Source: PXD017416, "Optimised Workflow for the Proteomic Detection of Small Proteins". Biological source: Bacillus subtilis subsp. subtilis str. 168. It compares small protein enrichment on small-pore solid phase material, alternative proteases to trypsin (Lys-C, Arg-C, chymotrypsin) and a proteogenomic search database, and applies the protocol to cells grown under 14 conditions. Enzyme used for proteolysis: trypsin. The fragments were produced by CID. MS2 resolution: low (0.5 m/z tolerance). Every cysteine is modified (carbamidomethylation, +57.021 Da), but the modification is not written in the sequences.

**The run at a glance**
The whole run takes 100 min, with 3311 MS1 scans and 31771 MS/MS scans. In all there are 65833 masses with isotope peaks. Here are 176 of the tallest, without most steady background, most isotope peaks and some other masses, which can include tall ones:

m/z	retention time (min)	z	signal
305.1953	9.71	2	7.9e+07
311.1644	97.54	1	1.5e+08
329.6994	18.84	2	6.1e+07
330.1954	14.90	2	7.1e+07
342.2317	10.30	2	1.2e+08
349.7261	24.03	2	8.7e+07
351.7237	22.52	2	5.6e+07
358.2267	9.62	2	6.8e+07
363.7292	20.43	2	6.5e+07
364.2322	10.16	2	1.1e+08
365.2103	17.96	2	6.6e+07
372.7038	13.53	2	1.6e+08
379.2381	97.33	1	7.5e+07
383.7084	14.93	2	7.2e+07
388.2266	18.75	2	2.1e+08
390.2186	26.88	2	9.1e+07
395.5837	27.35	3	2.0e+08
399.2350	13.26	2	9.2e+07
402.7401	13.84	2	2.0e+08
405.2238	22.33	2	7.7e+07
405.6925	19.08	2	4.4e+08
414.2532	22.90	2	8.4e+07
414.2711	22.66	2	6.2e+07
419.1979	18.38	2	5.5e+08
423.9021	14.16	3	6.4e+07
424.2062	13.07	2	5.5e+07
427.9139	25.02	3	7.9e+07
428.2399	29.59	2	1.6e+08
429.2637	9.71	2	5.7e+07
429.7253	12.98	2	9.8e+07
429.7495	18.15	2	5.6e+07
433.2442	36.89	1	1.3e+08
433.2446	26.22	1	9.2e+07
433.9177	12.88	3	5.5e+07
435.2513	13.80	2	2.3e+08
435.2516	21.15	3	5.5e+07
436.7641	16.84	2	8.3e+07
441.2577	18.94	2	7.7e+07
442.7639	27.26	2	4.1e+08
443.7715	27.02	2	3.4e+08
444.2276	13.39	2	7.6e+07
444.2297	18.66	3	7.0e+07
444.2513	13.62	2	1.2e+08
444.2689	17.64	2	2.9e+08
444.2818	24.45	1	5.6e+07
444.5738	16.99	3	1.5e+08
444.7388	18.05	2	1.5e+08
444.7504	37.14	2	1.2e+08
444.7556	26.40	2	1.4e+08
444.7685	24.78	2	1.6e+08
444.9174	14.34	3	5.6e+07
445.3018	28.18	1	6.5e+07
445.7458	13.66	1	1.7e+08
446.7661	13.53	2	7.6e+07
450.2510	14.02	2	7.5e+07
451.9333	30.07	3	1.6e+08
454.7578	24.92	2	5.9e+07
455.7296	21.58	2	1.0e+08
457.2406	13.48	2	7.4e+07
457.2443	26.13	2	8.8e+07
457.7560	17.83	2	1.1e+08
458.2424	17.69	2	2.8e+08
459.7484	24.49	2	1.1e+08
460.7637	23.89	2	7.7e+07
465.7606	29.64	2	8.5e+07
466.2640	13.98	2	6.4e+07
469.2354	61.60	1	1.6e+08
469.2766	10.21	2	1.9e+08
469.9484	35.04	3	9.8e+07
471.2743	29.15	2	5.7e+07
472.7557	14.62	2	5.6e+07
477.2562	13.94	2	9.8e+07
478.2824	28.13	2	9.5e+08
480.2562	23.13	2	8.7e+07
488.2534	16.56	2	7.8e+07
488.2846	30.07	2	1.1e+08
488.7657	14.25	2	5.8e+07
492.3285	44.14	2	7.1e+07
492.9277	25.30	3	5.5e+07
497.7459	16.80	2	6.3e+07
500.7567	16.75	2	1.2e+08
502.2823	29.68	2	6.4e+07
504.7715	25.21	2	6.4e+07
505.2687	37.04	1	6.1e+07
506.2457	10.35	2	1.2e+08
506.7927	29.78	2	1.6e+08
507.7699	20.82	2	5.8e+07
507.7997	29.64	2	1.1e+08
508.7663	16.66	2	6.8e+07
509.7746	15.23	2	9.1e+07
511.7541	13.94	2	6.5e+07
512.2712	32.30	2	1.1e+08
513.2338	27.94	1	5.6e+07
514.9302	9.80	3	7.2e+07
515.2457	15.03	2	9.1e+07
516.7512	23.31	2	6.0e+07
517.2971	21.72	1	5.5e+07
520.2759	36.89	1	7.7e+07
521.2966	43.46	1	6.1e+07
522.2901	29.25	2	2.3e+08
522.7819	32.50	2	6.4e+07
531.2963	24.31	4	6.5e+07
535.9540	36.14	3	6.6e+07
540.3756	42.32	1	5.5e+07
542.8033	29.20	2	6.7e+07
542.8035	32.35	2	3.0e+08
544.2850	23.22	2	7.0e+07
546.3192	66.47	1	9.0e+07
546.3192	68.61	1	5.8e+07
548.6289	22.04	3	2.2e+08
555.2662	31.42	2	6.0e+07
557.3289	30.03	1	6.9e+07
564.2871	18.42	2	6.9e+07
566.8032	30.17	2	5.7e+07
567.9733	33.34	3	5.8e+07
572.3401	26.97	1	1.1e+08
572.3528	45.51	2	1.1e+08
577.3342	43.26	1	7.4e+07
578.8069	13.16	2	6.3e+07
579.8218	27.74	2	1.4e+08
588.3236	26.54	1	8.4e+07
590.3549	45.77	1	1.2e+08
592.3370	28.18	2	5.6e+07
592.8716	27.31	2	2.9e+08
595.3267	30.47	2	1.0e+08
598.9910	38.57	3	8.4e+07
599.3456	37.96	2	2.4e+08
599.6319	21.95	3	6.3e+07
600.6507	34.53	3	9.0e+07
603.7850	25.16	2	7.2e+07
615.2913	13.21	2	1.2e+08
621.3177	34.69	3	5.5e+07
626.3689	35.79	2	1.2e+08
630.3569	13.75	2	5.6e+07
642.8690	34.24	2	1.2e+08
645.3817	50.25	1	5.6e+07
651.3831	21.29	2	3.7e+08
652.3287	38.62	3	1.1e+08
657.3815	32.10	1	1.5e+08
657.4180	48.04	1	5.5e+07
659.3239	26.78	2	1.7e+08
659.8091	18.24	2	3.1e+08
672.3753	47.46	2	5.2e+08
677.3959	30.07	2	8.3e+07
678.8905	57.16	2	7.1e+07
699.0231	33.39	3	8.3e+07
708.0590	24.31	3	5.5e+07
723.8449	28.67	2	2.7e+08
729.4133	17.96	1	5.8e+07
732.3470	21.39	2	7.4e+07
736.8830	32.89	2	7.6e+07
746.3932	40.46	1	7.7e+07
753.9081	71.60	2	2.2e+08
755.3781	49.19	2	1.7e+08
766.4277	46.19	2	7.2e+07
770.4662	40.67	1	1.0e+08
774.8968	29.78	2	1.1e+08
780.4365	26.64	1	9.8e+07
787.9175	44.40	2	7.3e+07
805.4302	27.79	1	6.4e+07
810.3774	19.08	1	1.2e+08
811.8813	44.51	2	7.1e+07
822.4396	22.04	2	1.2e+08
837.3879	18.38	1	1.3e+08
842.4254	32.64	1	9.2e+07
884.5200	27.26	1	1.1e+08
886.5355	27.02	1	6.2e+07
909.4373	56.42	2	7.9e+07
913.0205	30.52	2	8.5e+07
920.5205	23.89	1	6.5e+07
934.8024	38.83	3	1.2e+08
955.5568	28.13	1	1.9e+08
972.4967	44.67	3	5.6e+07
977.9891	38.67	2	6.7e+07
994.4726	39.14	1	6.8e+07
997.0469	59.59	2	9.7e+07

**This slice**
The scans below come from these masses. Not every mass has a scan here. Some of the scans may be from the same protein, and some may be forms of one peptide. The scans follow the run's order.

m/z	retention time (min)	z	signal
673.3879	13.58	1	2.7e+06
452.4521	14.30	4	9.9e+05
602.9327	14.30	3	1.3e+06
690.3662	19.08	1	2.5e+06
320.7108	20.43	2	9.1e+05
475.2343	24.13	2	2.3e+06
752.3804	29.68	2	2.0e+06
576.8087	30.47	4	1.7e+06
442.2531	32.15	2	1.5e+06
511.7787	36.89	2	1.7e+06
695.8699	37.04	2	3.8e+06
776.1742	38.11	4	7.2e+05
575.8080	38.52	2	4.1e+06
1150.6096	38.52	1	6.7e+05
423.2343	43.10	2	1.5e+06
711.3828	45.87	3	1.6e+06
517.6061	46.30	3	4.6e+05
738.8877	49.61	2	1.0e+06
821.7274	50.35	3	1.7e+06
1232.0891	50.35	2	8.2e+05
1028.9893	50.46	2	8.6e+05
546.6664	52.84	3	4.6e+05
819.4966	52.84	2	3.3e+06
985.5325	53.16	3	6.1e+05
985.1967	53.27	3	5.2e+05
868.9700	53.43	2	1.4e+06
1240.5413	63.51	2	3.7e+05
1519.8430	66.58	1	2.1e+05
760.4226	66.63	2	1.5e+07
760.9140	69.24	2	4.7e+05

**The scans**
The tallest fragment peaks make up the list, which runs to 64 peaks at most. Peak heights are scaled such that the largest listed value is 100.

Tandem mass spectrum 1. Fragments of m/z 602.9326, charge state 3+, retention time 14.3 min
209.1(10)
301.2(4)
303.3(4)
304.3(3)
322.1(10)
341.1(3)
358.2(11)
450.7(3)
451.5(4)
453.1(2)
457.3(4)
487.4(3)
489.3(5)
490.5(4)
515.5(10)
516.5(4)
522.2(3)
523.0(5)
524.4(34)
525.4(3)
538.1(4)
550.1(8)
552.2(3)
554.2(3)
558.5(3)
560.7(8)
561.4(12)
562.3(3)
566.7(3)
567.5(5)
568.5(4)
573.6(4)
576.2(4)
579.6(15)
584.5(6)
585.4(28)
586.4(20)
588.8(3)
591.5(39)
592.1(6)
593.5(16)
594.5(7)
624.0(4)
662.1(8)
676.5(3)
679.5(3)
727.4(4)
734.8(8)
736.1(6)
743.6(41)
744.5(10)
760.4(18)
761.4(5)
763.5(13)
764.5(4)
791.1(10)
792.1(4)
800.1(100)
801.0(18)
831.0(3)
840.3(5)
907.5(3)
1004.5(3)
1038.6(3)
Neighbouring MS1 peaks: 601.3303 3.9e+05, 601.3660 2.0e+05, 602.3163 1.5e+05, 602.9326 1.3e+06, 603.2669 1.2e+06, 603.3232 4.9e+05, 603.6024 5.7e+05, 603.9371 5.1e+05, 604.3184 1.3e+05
Candidate sequences:
  AHLYCDFHSDEREK 99%
Protein: NAD kinase 2 (nadK2, O34934)
Fragment ions: {"209.1": "b2+", "322.1": "b3+", "515.5": "y8-H2O++", "523.0": "b8++", "524.4": "y8++", "561.4": "y4+", "562.3": "y4+ 13C", "579.6": "y13+++", "624.0": "b10++", "662.1": "y10++", "676.5": "y5+", "734.8": "y11-H2O++ or y11-NH3++", "743.6": "y11++", "760.4": "b6+", "761.4": "b6+ 13C", "763.5": "y6+", "764.5": "y6+ 13C", "791.1": "y12-H2O++", "800.1": "y12++", "831.0": "b13++", "907.5": "b7+"}

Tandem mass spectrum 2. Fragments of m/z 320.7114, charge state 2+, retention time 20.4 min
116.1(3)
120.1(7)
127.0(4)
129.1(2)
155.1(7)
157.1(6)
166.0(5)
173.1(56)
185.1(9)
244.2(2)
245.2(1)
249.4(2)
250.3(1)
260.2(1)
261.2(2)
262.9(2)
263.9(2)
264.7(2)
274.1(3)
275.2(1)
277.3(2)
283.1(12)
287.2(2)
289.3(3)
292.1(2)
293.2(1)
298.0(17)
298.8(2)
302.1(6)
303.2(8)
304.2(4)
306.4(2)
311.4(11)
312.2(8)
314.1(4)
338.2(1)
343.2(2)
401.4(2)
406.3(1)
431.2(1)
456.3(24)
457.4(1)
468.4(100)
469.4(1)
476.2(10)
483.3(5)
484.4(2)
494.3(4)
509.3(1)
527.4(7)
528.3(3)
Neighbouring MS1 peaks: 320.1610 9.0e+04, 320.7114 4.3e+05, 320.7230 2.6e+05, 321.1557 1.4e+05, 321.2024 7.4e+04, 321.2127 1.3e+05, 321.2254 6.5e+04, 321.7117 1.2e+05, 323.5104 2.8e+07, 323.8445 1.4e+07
Candidate sequences: no confident match

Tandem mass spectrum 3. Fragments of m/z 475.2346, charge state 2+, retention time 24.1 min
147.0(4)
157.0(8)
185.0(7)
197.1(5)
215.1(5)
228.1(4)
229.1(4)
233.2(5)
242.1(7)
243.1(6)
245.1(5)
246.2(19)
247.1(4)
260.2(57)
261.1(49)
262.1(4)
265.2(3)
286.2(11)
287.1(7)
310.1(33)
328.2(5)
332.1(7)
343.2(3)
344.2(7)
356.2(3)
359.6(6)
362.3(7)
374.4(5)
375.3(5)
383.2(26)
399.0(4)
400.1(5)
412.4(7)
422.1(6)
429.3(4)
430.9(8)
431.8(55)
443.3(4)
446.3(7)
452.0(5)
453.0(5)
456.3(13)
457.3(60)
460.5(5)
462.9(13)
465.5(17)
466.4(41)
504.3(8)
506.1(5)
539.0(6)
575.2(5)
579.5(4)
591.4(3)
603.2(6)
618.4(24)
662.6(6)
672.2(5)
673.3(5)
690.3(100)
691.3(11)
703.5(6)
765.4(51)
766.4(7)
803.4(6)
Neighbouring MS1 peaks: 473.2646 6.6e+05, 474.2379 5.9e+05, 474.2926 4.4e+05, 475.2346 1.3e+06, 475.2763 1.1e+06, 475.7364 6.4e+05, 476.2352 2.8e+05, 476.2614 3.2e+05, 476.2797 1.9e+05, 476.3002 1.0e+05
Candidate sequences:
  SPFNEDLK 99%
Protein: SPbeta prophage-derived uncharacterized lipoprotein YonS (yonS, O31942)
Fragment ions: {"147.0": "y1+", "157.0": "a2+", "185.0": "b2+", "242.1": "y2-H2O+", "260.2": "y2+", "310.1": "y5++", "332.1": "b3+", "375.3": "y3+", "383.2": "y6++", "429.3": "b4-NH3+", "431.8": "y7++", "446.3": "b4+", "466.4": "prec-H2O++", "504.3": "y4+", "575.2": "b5+", "618.4": "y5+", "672.2": "b6-H2O+", "673.3": "b6-NH3+", "690.3": "b6+", "691.3": "b6+ 13C", "765.4": "y6+", "766.4": "y6+ 13C", "803.4": "b7+"}

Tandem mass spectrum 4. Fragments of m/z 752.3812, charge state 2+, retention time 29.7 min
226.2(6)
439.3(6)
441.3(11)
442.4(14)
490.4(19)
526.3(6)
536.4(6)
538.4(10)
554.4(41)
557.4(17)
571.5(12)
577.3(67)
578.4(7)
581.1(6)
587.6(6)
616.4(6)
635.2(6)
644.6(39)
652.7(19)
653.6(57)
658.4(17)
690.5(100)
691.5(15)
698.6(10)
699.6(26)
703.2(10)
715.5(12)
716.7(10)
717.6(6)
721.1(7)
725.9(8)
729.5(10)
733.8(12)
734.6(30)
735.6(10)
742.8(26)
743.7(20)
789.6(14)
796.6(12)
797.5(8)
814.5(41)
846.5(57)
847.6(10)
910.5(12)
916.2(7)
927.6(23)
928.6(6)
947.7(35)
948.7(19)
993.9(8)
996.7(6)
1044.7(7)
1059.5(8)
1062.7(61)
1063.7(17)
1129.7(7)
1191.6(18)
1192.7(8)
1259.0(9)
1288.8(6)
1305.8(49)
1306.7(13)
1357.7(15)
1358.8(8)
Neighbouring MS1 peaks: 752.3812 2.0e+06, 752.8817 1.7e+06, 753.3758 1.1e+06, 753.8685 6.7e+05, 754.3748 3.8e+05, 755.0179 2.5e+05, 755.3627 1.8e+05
Candidate sequences:
  VVNEDTGVLSDEVK 99%
Protein: ESX secretion system protein YueB (yueB, O32101)
Fragment ions: {"442.4": "b4+", "490.4": "y4+", "557.4": "b5+", "577.3": "y5+", "578.4": "y5+ 13C", "587.6": "y11-H2O++", "644.6": "y12-H2O++", "653.6": "y12++", "658.4": "b6+", "690.5": "y6+", "691.5": "y6+ 13C", "703.2": "y13++", "715.5": "b7+", "789.6": "y7+", "814.5": "b8+", "846.5": "y8+", "847.6": "y8+ 13C", "910.5": "b9-NH3+", "927.6": "b9+", "928.6": "b9+ 13C", "947.7": "y9+", "948.7": "y9+ 13C", "996.7": "b10-H2O+", "1044.7": "y10-H2O+", "1062.7": "y10+", "1063.7": "y10+ 13C", "1129.7": "b11+", "1191.6": "y11+", "1192.7": "y11+ 13C", "1288.8": "y12-NH3+", "1305.8": "y12+", "1306.7": "y12+ 13C", "1357.7": "b13+", "1358.8": "b13+ 13C"}

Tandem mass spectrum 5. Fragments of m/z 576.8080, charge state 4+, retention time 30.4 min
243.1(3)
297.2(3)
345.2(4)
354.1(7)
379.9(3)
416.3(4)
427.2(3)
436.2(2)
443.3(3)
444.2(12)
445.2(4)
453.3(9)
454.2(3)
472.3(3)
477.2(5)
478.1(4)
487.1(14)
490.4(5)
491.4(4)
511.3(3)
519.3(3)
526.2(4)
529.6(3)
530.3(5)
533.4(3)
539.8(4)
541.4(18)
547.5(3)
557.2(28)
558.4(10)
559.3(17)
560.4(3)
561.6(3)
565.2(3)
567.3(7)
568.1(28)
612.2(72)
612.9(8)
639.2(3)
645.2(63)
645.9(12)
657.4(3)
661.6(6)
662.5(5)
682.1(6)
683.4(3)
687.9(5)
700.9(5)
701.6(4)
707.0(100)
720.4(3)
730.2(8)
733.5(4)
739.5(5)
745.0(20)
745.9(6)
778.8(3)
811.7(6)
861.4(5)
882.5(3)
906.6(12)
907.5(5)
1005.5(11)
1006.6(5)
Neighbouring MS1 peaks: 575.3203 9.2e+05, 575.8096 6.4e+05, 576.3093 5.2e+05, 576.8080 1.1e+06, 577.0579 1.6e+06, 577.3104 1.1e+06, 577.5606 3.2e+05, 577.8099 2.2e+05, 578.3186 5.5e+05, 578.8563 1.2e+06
Candidate sequences:
  ADGQVLVYHDIIGHGVERTPK 99%
Protein: 3-methyl-2-oxobutanoate hydroxymethyltransferase (panB, P52996)
Fragment ions: {"345.2": "y3+", "354.1": "b4-H2O+", "453.3": "b5-H2O+", "487.1": "y13+++", "547.5": "y10++", "559.3": "b16+++", "567.3": "b6-NH3+", "612.2": "y16+++", "645.2": "y17+++", "661.6": "y12++", "683.4": "b7+", "707.0": "y19+++", "745.0": "y20+++", "906.6": "y8-NH3+", "907.5": "y8-NH3+ 13C"}

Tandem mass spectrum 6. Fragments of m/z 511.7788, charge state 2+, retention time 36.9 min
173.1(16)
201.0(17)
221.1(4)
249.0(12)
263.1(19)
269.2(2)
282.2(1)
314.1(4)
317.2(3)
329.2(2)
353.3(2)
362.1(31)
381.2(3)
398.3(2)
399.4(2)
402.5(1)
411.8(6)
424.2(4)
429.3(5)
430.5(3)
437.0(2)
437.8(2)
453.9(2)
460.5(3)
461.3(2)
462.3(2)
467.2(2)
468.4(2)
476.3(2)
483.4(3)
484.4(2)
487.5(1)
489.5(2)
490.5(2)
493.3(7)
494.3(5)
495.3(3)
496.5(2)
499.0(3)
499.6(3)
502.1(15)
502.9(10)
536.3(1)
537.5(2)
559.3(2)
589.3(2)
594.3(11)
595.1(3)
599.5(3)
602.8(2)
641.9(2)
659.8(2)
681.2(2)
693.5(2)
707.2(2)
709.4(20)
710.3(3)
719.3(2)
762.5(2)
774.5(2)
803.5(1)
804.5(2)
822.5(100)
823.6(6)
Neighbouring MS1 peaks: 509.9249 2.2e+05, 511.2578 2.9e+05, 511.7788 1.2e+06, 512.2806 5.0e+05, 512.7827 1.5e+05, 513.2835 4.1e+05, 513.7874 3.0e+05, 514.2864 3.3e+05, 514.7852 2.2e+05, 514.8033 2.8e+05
Candidate sequences:
  TVLDGLYGGK 99%
Protein: 3-methyl-2-oxobutanoate hydroxymethyltransferase (panB, P52996)
Fragment ions: {"173.1": "a2+", "201.0": "b2+", "314.1": "b3+", "411.8": "y8++", "424.2": "y4+", "429.3": "b4+", "594.3": "y6+", "595.1": "y6+ 13C", "599.5": "b6+", "709.4": "y7+", "710.3": "y7+ 13C", "822.5": "y8+", "823.6": "y8+ 13C"}

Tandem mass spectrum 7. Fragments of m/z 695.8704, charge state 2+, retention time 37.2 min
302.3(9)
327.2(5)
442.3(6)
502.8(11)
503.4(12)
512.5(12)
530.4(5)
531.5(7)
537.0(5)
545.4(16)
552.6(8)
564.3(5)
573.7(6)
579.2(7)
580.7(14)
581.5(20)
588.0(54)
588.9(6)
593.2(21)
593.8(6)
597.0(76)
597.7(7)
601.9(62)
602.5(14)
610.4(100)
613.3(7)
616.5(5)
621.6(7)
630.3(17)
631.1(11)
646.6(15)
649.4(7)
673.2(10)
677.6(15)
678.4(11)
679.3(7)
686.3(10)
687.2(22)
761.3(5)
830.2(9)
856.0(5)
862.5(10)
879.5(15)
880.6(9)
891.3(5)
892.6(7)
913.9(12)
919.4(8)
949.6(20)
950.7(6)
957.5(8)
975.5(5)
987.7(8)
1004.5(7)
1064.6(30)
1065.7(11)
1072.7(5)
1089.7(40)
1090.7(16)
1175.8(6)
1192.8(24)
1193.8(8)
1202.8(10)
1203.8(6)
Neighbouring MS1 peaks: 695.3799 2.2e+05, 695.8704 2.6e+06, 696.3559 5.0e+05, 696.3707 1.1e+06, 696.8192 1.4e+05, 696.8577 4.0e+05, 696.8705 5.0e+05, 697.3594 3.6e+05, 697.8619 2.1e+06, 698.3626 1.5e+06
Candidate sequences:
  VVQDGNEHPIIGL 99%
Protein: NAD kinase 2 (nadK2, O34934)
Fragment ions: {"302.3": "y3+", "327.2": "b3+", "442.3": "b4+", "512.5": "y5+", "545.4": "b10++", "588.0": "y11-H2O++", "597.0": "y11++", "601.9": "b11++", "613.3": "b6+", "646.6": "y12++", "649.4": "y6+", "687.2": "prec-H2O++", "862.5": "b8-NH3+", "879.5": "b8+", "880.6": "b8+ 13C", "892.6": "y8+", "949.6": "y9+", "950.7": "y9+ 13C", "1064.6": "y10+", "1065.7": "y10+ 13C", "1072.7": "b10-NH3+", "1089.7": "b10+", "1090.7": "b10+ 13C", "1192.8": "y11+", "1193.8": "y11+ 13C", "1202.8": "b11+", "1203.8": "b11+ 13C"}

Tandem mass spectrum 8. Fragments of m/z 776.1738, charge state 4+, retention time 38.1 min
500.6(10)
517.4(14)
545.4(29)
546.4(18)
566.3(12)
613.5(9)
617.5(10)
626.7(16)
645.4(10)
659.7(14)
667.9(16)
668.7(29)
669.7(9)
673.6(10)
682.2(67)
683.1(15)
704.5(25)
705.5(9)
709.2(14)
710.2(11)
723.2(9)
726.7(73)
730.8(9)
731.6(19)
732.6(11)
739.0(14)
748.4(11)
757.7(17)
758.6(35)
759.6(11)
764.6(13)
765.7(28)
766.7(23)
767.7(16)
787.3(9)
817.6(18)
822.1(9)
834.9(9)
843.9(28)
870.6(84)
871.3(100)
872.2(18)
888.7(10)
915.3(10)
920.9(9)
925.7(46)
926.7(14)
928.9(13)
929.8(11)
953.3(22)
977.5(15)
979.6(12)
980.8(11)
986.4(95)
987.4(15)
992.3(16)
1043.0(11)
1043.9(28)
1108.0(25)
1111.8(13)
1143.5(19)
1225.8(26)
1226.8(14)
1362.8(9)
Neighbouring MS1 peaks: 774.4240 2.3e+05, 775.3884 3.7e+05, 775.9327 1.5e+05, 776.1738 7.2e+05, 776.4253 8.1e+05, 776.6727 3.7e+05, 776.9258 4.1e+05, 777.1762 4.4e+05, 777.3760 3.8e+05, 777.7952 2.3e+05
Candidate sequences:
  LTLRVVQDGNEHPIIGLDNEALSTRNVK 99%
Protein: NAD kinase 2 (nadK2, O34934)
Fragment ions: {"617.5": "y5+", "682.2": "b12++", "704.5": "y6+", "705.5": "y6+ 13C", "726.7": "y20+++", "765.7": "y14++", "787.3": "b14++", "817.6": "y7+", "822.1": "y15++", "870.6": "y16++", "888.7": "y8+", "925.7": "b8+", "926.7": "b8+ 13C", "928.9": "b17++", "986.4": "b18++", "1225.8": "b11+", "1226.8": "b11+ 13C", "1362.8": "b12+"}

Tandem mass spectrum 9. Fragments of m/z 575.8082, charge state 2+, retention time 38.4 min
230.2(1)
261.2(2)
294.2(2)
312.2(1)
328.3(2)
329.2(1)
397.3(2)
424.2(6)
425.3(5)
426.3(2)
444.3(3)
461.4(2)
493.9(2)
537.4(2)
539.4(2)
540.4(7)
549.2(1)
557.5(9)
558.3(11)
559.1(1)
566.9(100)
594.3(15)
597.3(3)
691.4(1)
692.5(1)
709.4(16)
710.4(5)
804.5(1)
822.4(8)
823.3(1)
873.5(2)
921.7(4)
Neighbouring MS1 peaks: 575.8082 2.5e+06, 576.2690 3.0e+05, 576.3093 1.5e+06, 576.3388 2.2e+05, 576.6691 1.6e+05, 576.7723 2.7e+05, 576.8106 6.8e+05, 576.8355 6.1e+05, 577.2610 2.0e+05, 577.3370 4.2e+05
Relative to scan 6, this peptide measures about 128.06 Da heavier. Recurring here: scan 6's y6+, y7+ and y8+. Shifted by that mass: that scan's b4+ to 557.5 (b5+ here).
Candidate sequences:
  QTVLDGLYGGK 99%
Protein: 3-methyl-2-oxobutanoate hydroxymethyltransferase (panB, P52996)
Fragment ions: {"461.4": "y9++", "539.4": "b5-H2O+", "540.4": "b5-NH3+", "557.5": "b5+", "566.9": "prec-H2O++", "594.3": "y6+", "597.3": "b6-NH3+", "709.4": "y7+", "822.4": "y8+", "823.3": "y8+ 13C", "921.7": "y9+"}

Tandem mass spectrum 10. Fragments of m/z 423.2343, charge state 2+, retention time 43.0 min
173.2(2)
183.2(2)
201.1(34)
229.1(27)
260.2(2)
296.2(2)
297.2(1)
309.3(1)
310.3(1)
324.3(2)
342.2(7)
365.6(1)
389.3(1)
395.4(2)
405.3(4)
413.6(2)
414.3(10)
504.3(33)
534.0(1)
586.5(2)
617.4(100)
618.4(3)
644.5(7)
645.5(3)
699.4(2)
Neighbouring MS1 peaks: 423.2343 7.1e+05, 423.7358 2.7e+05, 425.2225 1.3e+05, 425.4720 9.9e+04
Candidate sequences:
  DLIDELK 99%
Protein: ESX secretion system protein YueB (yueB, O32101)
Fragment ions: {"201.1": "a2+", "229.1": "b2+", "260.2": "y2+", "324.3": "b3-H2O+", "342.2": "b3+", "389.3": "y3+", "414.3": "prec-H2O++", "504.3": "y4+", "617.4": "y5+", "618.4": "y5+ 13C", "699.4": "b6+"}

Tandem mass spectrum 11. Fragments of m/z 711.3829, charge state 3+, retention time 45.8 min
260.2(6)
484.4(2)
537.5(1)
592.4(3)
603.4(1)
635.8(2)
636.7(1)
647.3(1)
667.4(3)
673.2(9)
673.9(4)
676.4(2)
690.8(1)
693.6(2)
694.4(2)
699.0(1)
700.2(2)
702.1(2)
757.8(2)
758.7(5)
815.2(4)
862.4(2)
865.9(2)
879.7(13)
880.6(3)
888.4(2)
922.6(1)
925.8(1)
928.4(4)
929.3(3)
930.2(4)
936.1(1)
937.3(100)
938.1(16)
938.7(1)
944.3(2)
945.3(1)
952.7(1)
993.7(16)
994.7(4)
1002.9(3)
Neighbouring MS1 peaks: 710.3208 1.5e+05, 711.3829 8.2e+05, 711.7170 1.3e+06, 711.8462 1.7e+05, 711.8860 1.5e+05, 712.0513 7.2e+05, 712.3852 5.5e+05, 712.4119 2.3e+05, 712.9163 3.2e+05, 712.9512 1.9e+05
Candidate sequences:
  DLESIRLRISSPFNEDLK 98%
Protein: SPbeta prophage-derived uncharacterized lipoprotein YonS (yonS, O31942)
Fragment ions: {"260.2": "y2+", "673.2": "y17+++", "757.8": "b13++", "815.2": "b14++", "879.7": "b15++", "937.3": "b16++", "993.7": "b17++"}

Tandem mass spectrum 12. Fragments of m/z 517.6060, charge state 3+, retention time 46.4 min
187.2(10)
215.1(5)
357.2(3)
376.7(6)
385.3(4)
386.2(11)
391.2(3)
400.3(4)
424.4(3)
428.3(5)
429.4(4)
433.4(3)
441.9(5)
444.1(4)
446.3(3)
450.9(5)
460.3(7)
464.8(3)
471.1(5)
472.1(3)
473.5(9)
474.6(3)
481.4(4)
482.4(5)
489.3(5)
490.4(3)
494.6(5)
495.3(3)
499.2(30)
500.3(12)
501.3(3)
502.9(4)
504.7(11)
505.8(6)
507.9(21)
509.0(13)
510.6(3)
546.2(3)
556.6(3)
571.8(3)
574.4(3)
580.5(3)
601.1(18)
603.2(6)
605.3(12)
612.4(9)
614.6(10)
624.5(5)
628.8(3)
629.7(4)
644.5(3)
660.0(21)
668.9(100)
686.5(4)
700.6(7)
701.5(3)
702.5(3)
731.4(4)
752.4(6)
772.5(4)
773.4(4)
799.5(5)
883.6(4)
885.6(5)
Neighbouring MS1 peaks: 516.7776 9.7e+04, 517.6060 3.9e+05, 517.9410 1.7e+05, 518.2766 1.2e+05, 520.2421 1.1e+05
Candidate sequences:
  DVLSRDLFTLDEK 99%
Protein: Uncharacterized protein YphF (yphF, P39911)
Fragment ions: {"187.2": "a2+", "215.1": "b2+", "376.7": "y6++", "391.2": "y3+", "400.3": "b7++", "433.4": "y7++", "473.5": "b8++ or y12-H2O+++", "605.3": "y5+", "612.4": "y10++", "660.0": "y11-H2O++", "668.9": "y11++", "686.5": "b6+", "752.4": "y6+", "799.5": "b7+"}

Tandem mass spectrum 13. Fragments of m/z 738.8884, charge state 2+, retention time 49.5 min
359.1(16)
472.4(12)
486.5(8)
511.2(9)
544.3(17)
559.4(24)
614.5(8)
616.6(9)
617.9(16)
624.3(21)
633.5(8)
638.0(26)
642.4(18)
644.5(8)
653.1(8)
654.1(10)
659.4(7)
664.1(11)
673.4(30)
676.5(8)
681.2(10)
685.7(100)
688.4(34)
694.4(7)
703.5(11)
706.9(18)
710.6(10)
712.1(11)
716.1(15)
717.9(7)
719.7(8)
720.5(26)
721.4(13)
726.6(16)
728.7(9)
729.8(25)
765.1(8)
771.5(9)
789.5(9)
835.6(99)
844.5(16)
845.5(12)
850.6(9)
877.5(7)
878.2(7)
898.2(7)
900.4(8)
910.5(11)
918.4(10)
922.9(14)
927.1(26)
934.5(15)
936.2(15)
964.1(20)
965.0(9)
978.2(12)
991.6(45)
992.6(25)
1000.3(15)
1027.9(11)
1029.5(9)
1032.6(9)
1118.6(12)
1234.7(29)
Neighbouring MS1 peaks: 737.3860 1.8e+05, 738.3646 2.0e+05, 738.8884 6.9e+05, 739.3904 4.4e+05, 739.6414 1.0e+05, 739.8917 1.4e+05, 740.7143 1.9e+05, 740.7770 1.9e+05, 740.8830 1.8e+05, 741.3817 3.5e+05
Candidate sequences:
  LEGGEGVFESIRAL 99%
Protein: 3-methyl-2-oxobutanoate hydroxymethyltransferase (panB, P52996)
Fragment ions: {"472.4": "y4+", "559.4": "y5+", "614.5": "a7+", "617.9": "y12++", "624.3": "b7-H2O+", "642.4": "b7+", "673.4": "b13++ or y13-H2O++", "688.4": "y6+", "729.8": "prec-H2O++", "771.5": "b8-H2O+", "789.5": "b8+", "835.6": "y7+", "900.4": "b9-H2O+", "918.4": "b9+", "934.5": "y8+", "991.6": "y9+", "992.6": "y9+ 13C", "1118.6": "b11+", "1234.7": "y12+"}

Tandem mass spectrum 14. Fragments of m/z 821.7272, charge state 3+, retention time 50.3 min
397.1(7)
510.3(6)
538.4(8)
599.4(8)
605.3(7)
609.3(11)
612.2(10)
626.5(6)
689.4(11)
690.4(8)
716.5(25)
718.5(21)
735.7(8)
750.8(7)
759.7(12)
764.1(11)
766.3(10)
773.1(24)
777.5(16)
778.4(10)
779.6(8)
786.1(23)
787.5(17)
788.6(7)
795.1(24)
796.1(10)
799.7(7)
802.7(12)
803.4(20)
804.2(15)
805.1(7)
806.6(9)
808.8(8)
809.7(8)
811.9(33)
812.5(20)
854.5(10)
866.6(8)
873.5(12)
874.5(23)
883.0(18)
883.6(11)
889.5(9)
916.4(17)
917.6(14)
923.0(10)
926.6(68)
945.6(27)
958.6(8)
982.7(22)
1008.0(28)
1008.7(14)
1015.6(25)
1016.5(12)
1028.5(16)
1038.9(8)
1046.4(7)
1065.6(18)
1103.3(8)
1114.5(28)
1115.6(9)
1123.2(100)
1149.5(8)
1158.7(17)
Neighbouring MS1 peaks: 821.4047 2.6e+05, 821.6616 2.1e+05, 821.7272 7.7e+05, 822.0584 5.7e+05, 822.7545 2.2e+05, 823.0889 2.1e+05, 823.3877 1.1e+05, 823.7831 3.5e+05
Candidate sequences:
  FADDYSGYIRDSQAGVLDELTK 99%
Protein: ESX secretion system protein YueB (yueB, O32101)
Fragment ions: {"605.3": "y5+", "612.2": "b5+", "716.5": "y13++", "718.5": "y6+", "750.8": "b13-H2O++", "773.1": "y14++ or y21+++", "854.5": "y15++", "873.5": "b16++", "874.5": "y8+", "883.0": "y16++", "926.6": "y17++", "945.6": "y9+", "1008.0": "y18++", "1065.6": "y19++", "1123.2": "y20++", "1158.7": "y21++"}

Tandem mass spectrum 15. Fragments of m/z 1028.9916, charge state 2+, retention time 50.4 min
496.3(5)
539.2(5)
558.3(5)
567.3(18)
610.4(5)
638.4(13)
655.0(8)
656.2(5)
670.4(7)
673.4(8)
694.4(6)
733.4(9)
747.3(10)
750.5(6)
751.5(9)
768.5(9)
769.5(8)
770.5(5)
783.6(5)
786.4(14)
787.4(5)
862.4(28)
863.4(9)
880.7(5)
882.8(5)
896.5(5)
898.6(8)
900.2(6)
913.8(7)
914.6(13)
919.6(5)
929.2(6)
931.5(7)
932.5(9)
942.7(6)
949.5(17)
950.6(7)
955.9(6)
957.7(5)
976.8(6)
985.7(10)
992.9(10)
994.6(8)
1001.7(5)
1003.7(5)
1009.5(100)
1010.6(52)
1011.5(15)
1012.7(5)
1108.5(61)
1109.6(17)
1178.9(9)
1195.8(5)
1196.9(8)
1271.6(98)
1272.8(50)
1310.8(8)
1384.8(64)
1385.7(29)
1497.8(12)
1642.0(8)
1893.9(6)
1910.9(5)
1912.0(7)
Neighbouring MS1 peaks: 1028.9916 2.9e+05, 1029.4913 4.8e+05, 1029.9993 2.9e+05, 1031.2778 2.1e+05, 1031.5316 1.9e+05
Candidate sequences:
  VNDSGSIIYVFDNEEDIK 99%
Protein: SPbeta prophage-derived uncharacterized lipoprotein YonS (yonS, O31942)
Fragment ions: {"673.4": "b7+", "747.3": "y6+", "768.5": "b8-H2O+", "786.4": "b8+", "787.4": "b8+ 13C", "862.4": "y7+", "863.4": "y7+ 13C", "931.5": "b9-H2O+", "932.5": "b9-NH3+", "949.5": "b9+", "950.6": "b9+ 13C", "1009.5": "y8+", "1010.6": "y8+ 13C", "1108.5": "y9+", "1109.6": "y9+ 13C", "1195.8": "b11+", "1271.6": "y10+", "1272.8": "y10+ 13C", "1310.8": "b12+", "1384.8": "y11+", "1385.7": "y11+ 13C", "1497.8": "y12+", "1642.0": "y14+", "1893.9": "b17-NH3+", "1910.9": "b17+", "1912.0": "b17+ 13C"}

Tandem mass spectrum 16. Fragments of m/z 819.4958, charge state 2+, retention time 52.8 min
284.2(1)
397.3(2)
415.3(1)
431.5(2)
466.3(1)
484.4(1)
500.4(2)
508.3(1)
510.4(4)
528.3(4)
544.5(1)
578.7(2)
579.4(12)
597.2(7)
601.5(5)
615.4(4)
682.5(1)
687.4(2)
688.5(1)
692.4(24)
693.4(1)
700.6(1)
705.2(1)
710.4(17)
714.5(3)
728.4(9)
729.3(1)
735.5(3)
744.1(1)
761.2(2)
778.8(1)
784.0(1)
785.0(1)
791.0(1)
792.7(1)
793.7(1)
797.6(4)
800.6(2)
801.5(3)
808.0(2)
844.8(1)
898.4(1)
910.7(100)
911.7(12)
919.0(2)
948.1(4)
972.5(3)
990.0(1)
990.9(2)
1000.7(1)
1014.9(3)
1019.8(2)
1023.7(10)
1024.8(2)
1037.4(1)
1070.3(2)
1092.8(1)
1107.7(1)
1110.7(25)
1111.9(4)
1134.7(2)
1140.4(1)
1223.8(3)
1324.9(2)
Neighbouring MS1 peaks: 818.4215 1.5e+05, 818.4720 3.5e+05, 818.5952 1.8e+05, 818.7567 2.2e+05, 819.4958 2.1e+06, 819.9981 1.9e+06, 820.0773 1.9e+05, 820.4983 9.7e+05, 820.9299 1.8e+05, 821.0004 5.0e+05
Candidate sequences:
  IAETLSIPVIGIGAGVK 99%
Protein: 3-methyl-2-oxobutanoate hydroxymethyltransferase (panB, P52996)
Fragment ions: {"431.5": "y5+", "500.4": "a5+", "510.4": "b5-H2O+", "528.3": "b5+", "601.5": "y7+", "615.4": "b6+", "710.4": "b7-H2O+", "714.5": "y8+", "728.4": "b7+", "729.3": "b7+ 13C", "797.6": "a8+", "910.7": "y10+", "911.7": "y10+ 13C", "1019.8": "b10-H2O+", "1023.7": "y11+", "1024.8": "y11+ 13C", "1110.7": "y12+", "1111.9": "y12+ 13C", "1223.8": "y13+"}

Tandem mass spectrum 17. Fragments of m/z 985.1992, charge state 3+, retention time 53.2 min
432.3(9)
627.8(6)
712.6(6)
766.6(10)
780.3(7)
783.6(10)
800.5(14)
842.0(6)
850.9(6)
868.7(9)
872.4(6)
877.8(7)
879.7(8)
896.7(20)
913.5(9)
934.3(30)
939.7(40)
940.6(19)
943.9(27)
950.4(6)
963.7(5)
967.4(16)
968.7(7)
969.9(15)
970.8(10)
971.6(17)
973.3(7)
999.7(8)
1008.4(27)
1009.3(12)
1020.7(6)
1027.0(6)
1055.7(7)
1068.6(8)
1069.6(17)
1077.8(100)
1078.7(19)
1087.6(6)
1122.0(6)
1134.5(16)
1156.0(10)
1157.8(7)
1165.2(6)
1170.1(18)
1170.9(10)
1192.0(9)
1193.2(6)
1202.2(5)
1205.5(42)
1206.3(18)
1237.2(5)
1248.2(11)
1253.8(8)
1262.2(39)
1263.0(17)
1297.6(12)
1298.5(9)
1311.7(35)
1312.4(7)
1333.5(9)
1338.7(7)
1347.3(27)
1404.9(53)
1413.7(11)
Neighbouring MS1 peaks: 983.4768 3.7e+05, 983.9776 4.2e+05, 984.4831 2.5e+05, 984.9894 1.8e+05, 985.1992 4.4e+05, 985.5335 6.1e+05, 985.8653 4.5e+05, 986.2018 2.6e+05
Candidate sequences:
  TNRLIIIDEANPRCSIATDIAALVADK 50%
  TNRLIIIDEANPRCSIATDIAAIVADK 50%
Protein: Acetoin:2,6-dichlorophenolindophenol oxidoreductase subunit beta (acoB, O34591)
Fragment ions under the best match: {"432.3": "y4+", "800.5": "y8+", "842.0": "y16-H2O++", "850.9": "y16++", "913.5": "y25+++", "934.3": "b16++", "939.7": "b8+", "940.6": "b8+ 13C", "943.9": "y18++", "969.9": "b17++", "1008.4": "y19++", "1068.6": "b9+", "1069.6": "y11-H2O+", "1077.8": "b19++", "1087.6": "y11+", "1122.0": "y21++", "1134.5": "b20++", "1205.5": "b22++", "1253.8": "b11+", "1311.7": "b24++"}

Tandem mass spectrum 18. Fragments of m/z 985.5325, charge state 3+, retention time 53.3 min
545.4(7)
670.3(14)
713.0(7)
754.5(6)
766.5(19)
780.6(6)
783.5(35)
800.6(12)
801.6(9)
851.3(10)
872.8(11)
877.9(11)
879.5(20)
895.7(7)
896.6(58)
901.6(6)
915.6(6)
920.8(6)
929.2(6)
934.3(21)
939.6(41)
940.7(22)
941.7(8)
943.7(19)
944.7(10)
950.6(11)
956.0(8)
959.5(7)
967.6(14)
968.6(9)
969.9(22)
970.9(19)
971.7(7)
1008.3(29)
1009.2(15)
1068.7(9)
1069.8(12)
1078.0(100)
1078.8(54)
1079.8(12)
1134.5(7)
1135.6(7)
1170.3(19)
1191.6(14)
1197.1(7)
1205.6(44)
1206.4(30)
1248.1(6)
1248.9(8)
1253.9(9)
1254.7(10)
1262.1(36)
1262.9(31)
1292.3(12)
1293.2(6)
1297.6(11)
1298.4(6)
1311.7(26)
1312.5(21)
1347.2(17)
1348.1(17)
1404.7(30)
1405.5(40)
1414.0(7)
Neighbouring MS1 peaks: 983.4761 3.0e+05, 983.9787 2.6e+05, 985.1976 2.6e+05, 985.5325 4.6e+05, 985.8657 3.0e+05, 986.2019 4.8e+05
Candidate sequences:
  TNRLIIIDEAN[Deamidated]PRCSIATDIAALVADK 65%
  TN[Deamidated]RLIIIDEANPRCSIATDIAALVADK 15%
Protein: Acetoin:2,6-dichlorophenolindophenol oxidoreductase subunit beta (acoB, O34591)
Fragment ions under the best match: {"545.4": "y5+", "754.5": "b13++", "800.6": "y8+", "851.3": "y16++", "877.9": "b15++", "915.6": "y9+", "939.6": "b8+", "940.7": "b8+ 13C", "969.9": "b17++", "1068.7": "b9+", "1078.0": "b19++", "1134.5": "b20++", "1170.3": "b21++ or y22-H2O++", "1205.6": "b22++", "1254.7": "b11+", "1262.1": "b23++", "1292.3": "y24++", "1311.7": "b24++", "1347.2": "b25++", "1404.7": "b26++"}

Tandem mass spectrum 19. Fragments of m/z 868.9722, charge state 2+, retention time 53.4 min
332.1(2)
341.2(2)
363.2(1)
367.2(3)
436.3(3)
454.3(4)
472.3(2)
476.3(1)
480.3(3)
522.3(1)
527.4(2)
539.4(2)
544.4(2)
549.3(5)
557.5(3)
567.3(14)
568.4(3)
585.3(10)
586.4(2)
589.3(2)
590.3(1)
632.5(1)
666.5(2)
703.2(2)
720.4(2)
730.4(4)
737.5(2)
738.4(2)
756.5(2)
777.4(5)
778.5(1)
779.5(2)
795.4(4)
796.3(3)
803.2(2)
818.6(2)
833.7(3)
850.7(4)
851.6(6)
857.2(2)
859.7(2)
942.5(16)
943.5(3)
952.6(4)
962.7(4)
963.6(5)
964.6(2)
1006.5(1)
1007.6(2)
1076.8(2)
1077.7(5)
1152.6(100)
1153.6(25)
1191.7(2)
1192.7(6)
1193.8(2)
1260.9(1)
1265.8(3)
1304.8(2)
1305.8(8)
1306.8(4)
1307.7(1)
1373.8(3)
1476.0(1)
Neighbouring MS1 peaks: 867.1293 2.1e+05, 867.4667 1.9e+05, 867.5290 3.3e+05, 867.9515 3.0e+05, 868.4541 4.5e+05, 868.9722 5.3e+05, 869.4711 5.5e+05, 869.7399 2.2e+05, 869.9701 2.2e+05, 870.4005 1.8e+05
Candidate sequences:
  ALLSSIPIPDPELEDK 99%
Protein: Putative oligopeptide transport ATP-binding protein YkfD (ykfD, C0SP98)
Fragment ions: {"367.2": "b4-H2O+", "454.3": "b5-H2O+", "472.3": "b5+", "557.5": "a6+", "567.3": "b6-H2O+", "568.4": "b6-H2O+ 13C", "585.3": "b6+", "586.4": "b6+ 13C", "720.4": "y13++", "730.4": "y6+", "795.4": "b8+", "833.7": "y15++", "942.5": "y8+", "943.5": "y8+ 13C", "1007.6": "b10+", "1152.6": "y10+", "1153.6": "y10+ 13C", "1265.8": "y11+"}

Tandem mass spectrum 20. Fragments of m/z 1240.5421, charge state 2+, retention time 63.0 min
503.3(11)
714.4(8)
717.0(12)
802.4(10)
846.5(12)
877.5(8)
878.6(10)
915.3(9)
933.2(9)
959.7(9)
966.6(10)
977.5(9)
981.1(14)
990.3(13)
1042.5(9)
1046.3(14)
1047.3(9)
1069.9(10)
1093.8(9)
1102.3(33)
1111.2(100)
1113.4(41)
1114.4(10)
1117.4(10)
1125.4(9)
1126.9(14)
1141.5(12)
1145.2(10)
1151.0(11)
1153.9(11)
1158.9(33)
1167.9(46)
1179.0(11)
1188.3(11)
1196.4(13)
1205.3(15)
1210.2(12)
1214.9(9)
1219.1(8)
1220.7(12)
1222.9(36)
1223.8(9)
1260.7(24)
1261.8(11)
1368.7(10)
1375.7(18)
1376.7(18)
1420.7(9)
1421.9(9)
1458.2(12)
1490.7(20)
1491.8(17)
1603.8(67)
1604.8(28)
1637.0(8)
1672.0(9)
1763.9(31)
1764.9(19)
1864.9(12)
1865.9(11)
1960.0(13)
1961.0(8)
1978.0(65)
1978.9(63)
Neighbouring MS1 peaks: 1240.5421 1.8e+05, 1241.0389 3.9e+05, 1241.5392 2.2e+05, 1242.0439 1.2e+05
Candidate sequences:
  DLEECYRFFDDLCTINEIQ 99%
Protein: Uncharacterized protein YerC (yerC, Q7BVT7)
Fragment ions: {"503.3": "y4+", "877.5": "y7+", "933.2": "b14++", "966.6": "b7+", "1102.3": "b17-H2O++", "1111.2": "b17++", "1126.9": "y17++", "1167.9": "b18++", "1220.7": "y10+", "1260.7": "b9+", "1261.8": "b9+ 13C", "1375.7": "b10+", "1376.7": "b10+ 13C", "1490.7": "b11+", "1491.8": "b11+ 13C", "1603.8": "b12+", "1604.8": "b12+ 13C", "1763.9": "b13+", "1764.9": "b13+ 13C", "1864.9": "b14+", "1865.9": "b14+ 13C", "1960.0": "b15-H2O+", "1978.0": "b15+", "1978.9": "b15+ 13C"}

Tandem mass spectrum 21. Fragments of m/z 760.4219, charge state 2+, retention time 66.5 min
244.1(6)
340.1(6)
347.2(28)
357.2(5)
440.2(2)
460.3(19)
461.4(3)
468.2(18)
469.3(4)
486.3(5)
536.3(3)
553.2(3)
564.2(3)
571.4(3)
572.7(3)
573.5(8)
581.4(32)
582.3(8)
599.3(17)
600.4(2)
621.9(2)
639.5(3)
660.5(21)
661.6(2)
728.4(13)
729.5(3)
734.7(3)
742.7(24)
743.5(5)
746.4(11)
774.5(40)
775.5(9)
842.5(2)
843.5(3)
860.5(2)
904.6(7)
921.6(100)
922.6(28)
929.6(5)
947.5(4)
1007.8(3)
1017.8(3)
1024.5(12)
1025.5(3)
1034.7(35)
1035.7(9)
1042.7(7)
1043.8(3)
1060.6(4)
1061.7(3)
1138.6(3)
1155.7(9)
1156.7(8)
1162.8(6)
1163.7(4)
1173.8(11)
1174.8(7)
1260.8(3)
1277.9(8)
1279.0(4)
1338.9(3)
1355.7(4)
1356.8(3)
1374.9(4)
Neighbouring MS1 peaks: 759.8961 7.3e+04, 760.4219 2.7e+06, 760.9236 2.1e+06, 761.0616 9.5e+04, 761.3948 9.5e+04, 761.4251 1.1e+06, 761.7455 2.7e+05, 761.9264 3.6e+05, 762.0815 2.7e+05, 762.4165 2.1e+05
Candidate sequences:
  ELDQLFNSILSLK 99%
Protein: Uncharacterized protein YerC (yerC, Q7BVT7)
Fragment ions: {"340.1": "b3-H2O+", "347.2": "y3+", "460.3": "y4+", "468.2": "b4-H2O+", "486.3": "b4+", "571.4": "a5+", "573.5": "y5+", "581.4": "b5-H2O+", "599.3": "b5+", "600.4": "b5+ 13C", "639.5": "y11++", "660.5": "y6+", "661.6": "y6+ 13C", "728.4": "b6-H2O+", "746.4": "b6+", "774.5": "y7+", "775.5": "y7+ 13C", "842.5": "b7-H2O+", "843.5": "b7-NH3+", "860.5": "b7+", "904.6": "y8-NH3+", "921.6": "y8+", "922.6": "y8+ 13C", "929.6": "b8-H2O+", "947.5": "b8+", "1017.8": "y9-NH3+", "1034.7": "y9+", "1035.7": "y9+ 13C", "1042.7": "b9-H2O+", "1043.8": "b9-H2O+ 13C", "1060.6": "b9+", "1061.7": "b9+ 13C", "1155.7": "b10-H2O+", "1162.8": "y10+", "1163.7": "y10+ 13C", "1173.8": "b10+", "1174.8": "b10+ 13C", "1277.9": "y11+", "1279.0": "y11+ 13C", "1355.7": "b12-H2O+"}

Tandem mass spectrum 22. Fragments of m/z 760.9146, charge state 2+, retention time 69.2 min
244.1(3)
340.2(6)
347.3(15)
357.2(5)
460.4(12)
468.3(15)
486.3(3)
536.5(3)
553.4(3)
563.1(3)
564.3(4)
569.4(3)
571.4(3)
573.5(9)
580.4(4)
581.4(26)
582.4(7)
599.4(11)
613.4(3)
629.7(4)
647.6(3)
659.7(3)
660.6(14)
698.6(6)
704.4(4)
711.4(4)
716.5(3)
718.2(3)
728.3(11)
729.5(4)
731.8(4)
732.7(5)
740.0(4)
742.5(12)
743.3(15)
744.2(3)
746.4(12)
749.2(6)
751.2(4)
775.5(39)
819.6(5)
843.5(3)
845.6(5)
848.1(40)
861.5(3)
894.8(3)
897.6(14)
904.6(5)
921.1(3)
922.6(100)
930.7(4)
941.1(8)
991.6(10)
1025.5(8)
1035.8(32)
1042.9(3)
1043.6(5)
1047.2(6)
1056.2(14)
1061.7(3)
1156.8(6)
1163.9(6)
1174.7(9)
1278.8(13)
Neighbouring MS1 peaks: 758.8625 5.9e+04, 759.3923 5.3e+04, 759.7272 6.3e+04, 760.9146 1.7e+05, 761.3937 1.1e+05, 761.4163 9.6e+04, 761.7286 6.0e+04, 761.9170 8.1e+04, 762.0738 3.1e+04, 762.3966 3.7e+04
Relative to scan 21, this peptide measures about 0.99 Da heavier. The peaks in common include scan 21's b4+, b5+, b6+, y3+, y4+, y5+ and y6+.
Candidate sequences:
  ELDQLFN[Deamidated]SILSLK 99%
Protein: Uncharacterized protein YerC (yerC, Q7BVT7)
Fragment ions: {"340.2": "b3-H2O+", "347.3": "y3+", "460.4": "y4+", "468.3": "b4-H2O+", "486.3": "b4+", "571.4": "a5+", "573.5": "y5+", "581.4": "b5-H2O+", "599.4": "b5+", "660.6": "y6+", "746.4": "b6+", "775.5": "y7+", "843.5": "b7-H2O+", "861.5": "b7+", "904.6": "y8-H2O+", "922.6": "y8+", "930.7": "b8-H2O+", "1035.8": "y9+", "1043.6": "b9-H2O+", "1061.7": "b9+", "1156.8": "b10-H2O+", "1163.9": "y10+", "1174.7": "b10+", "1278.8": "y11+"}

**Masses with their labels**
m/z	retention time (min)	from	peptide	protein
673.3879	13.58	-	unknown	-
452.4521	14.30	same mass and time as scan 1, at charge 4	AHLYCDFHSDEREK	nadK2
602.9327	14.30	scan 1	AHLYCDFHSDEREK	nadK2
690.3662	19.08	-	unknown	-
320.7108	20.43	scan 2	unknown	-
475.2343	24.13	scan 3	SPFNEDLK	yonS
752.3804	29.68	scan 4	VVNEDTGVLSDEVK	yueB
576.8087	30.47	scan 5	ADGQVLVYHDIIGHGVERTPK	panB
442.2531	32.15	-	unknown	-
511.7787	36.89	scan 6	TVLDGLYGGK	panB
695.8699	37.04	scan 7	VVQDGNEHPIIGL	nadK2
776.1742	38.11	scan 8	LTLRVVQDGNEHPIIGLDNEALSTRNVK	nadK2
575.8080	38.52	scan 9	QTVLDGLYGGK	panB
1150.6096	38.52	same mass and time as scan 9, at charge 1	QTVLDGLYGGK	panB
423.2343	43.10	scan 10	DLIDELK	yueB
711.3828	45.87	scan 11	DLESIRLRISSPFNEDLK	yonS
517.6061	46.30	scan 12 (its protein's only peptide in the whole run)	DVLSRDLFTLDEK	yphF (rests on one peptide)
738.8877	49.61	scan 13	LEGGEGVFESIRAL	panB
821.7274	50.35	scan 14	FADDYSGYIRDSQAGVLDELTK	yueB
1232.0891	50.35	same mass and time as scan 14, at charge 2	FADDYSGYIRDSQAGVLDELTK	yueB
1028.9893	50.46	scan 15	VNDSGSIIYVFDNEEDIK	yonS
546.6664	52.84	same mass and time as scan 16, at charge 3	IAETLSIPVIGIGAGVK	panB
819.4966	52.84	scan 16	IAETLSIPVIGIGAGVK	panB
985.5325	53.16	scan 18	TNRLIIIDEAN[Deamidated]PRCSIATDIAALVADK (site uncertain)	acoB
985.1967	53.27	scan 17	TNRLIIIDEANPRCSIATDIAALVADK (I or L uncertain)	acoB
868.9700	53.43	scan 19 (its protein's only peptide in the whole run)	ALLSSIPIPDPELEDK	ykfD (rests on one peptide)
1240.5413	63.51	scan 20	DLEECYRFFDDLCTINEIQ	yerC
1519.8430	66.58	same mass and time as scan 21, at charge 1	ELDQLFNSILSLK	yerC
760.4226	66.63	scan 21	ELDQLFNSILSLK	yerC
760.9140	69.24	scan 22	ELDQLFN[Deamidated]SILSLK	yerC

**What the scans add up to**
- Scans 1, 7 and 8: 3 peptides of NAD kinase 2 (nadK2, O34934). These scans cover residues 79-92 and 210-237 of its 267 residues.
- Scans 3, 11 and 15: 3 peptides of SPbeta prophage-derived uncharacterized lipoprotein YonS (yonS, O31942). These scans cover residues 154-189 of its 203 residues.
- Scans 4, 10 and 14: 3 peptides of ESX secretion system protein YueB (yueB, O32101). These scans cover residues 46-59, 213-219 and 745-766 of its 1076 residues.
- Scans 5, 6, 9, 13 and 16: 5 peptides of 3-methyl-2-oxobutanoate hydroxymethyltransferase (panB, P52996). These scans cover residues 113-126, 191-228 and 267-277 of its 277 residues.
- Scans 20, 21 and 22: 2 peptides of Uncharacterized protein YerC (yerC, Q7BVT7). These scans cover residues 10-41 of its 104 residues.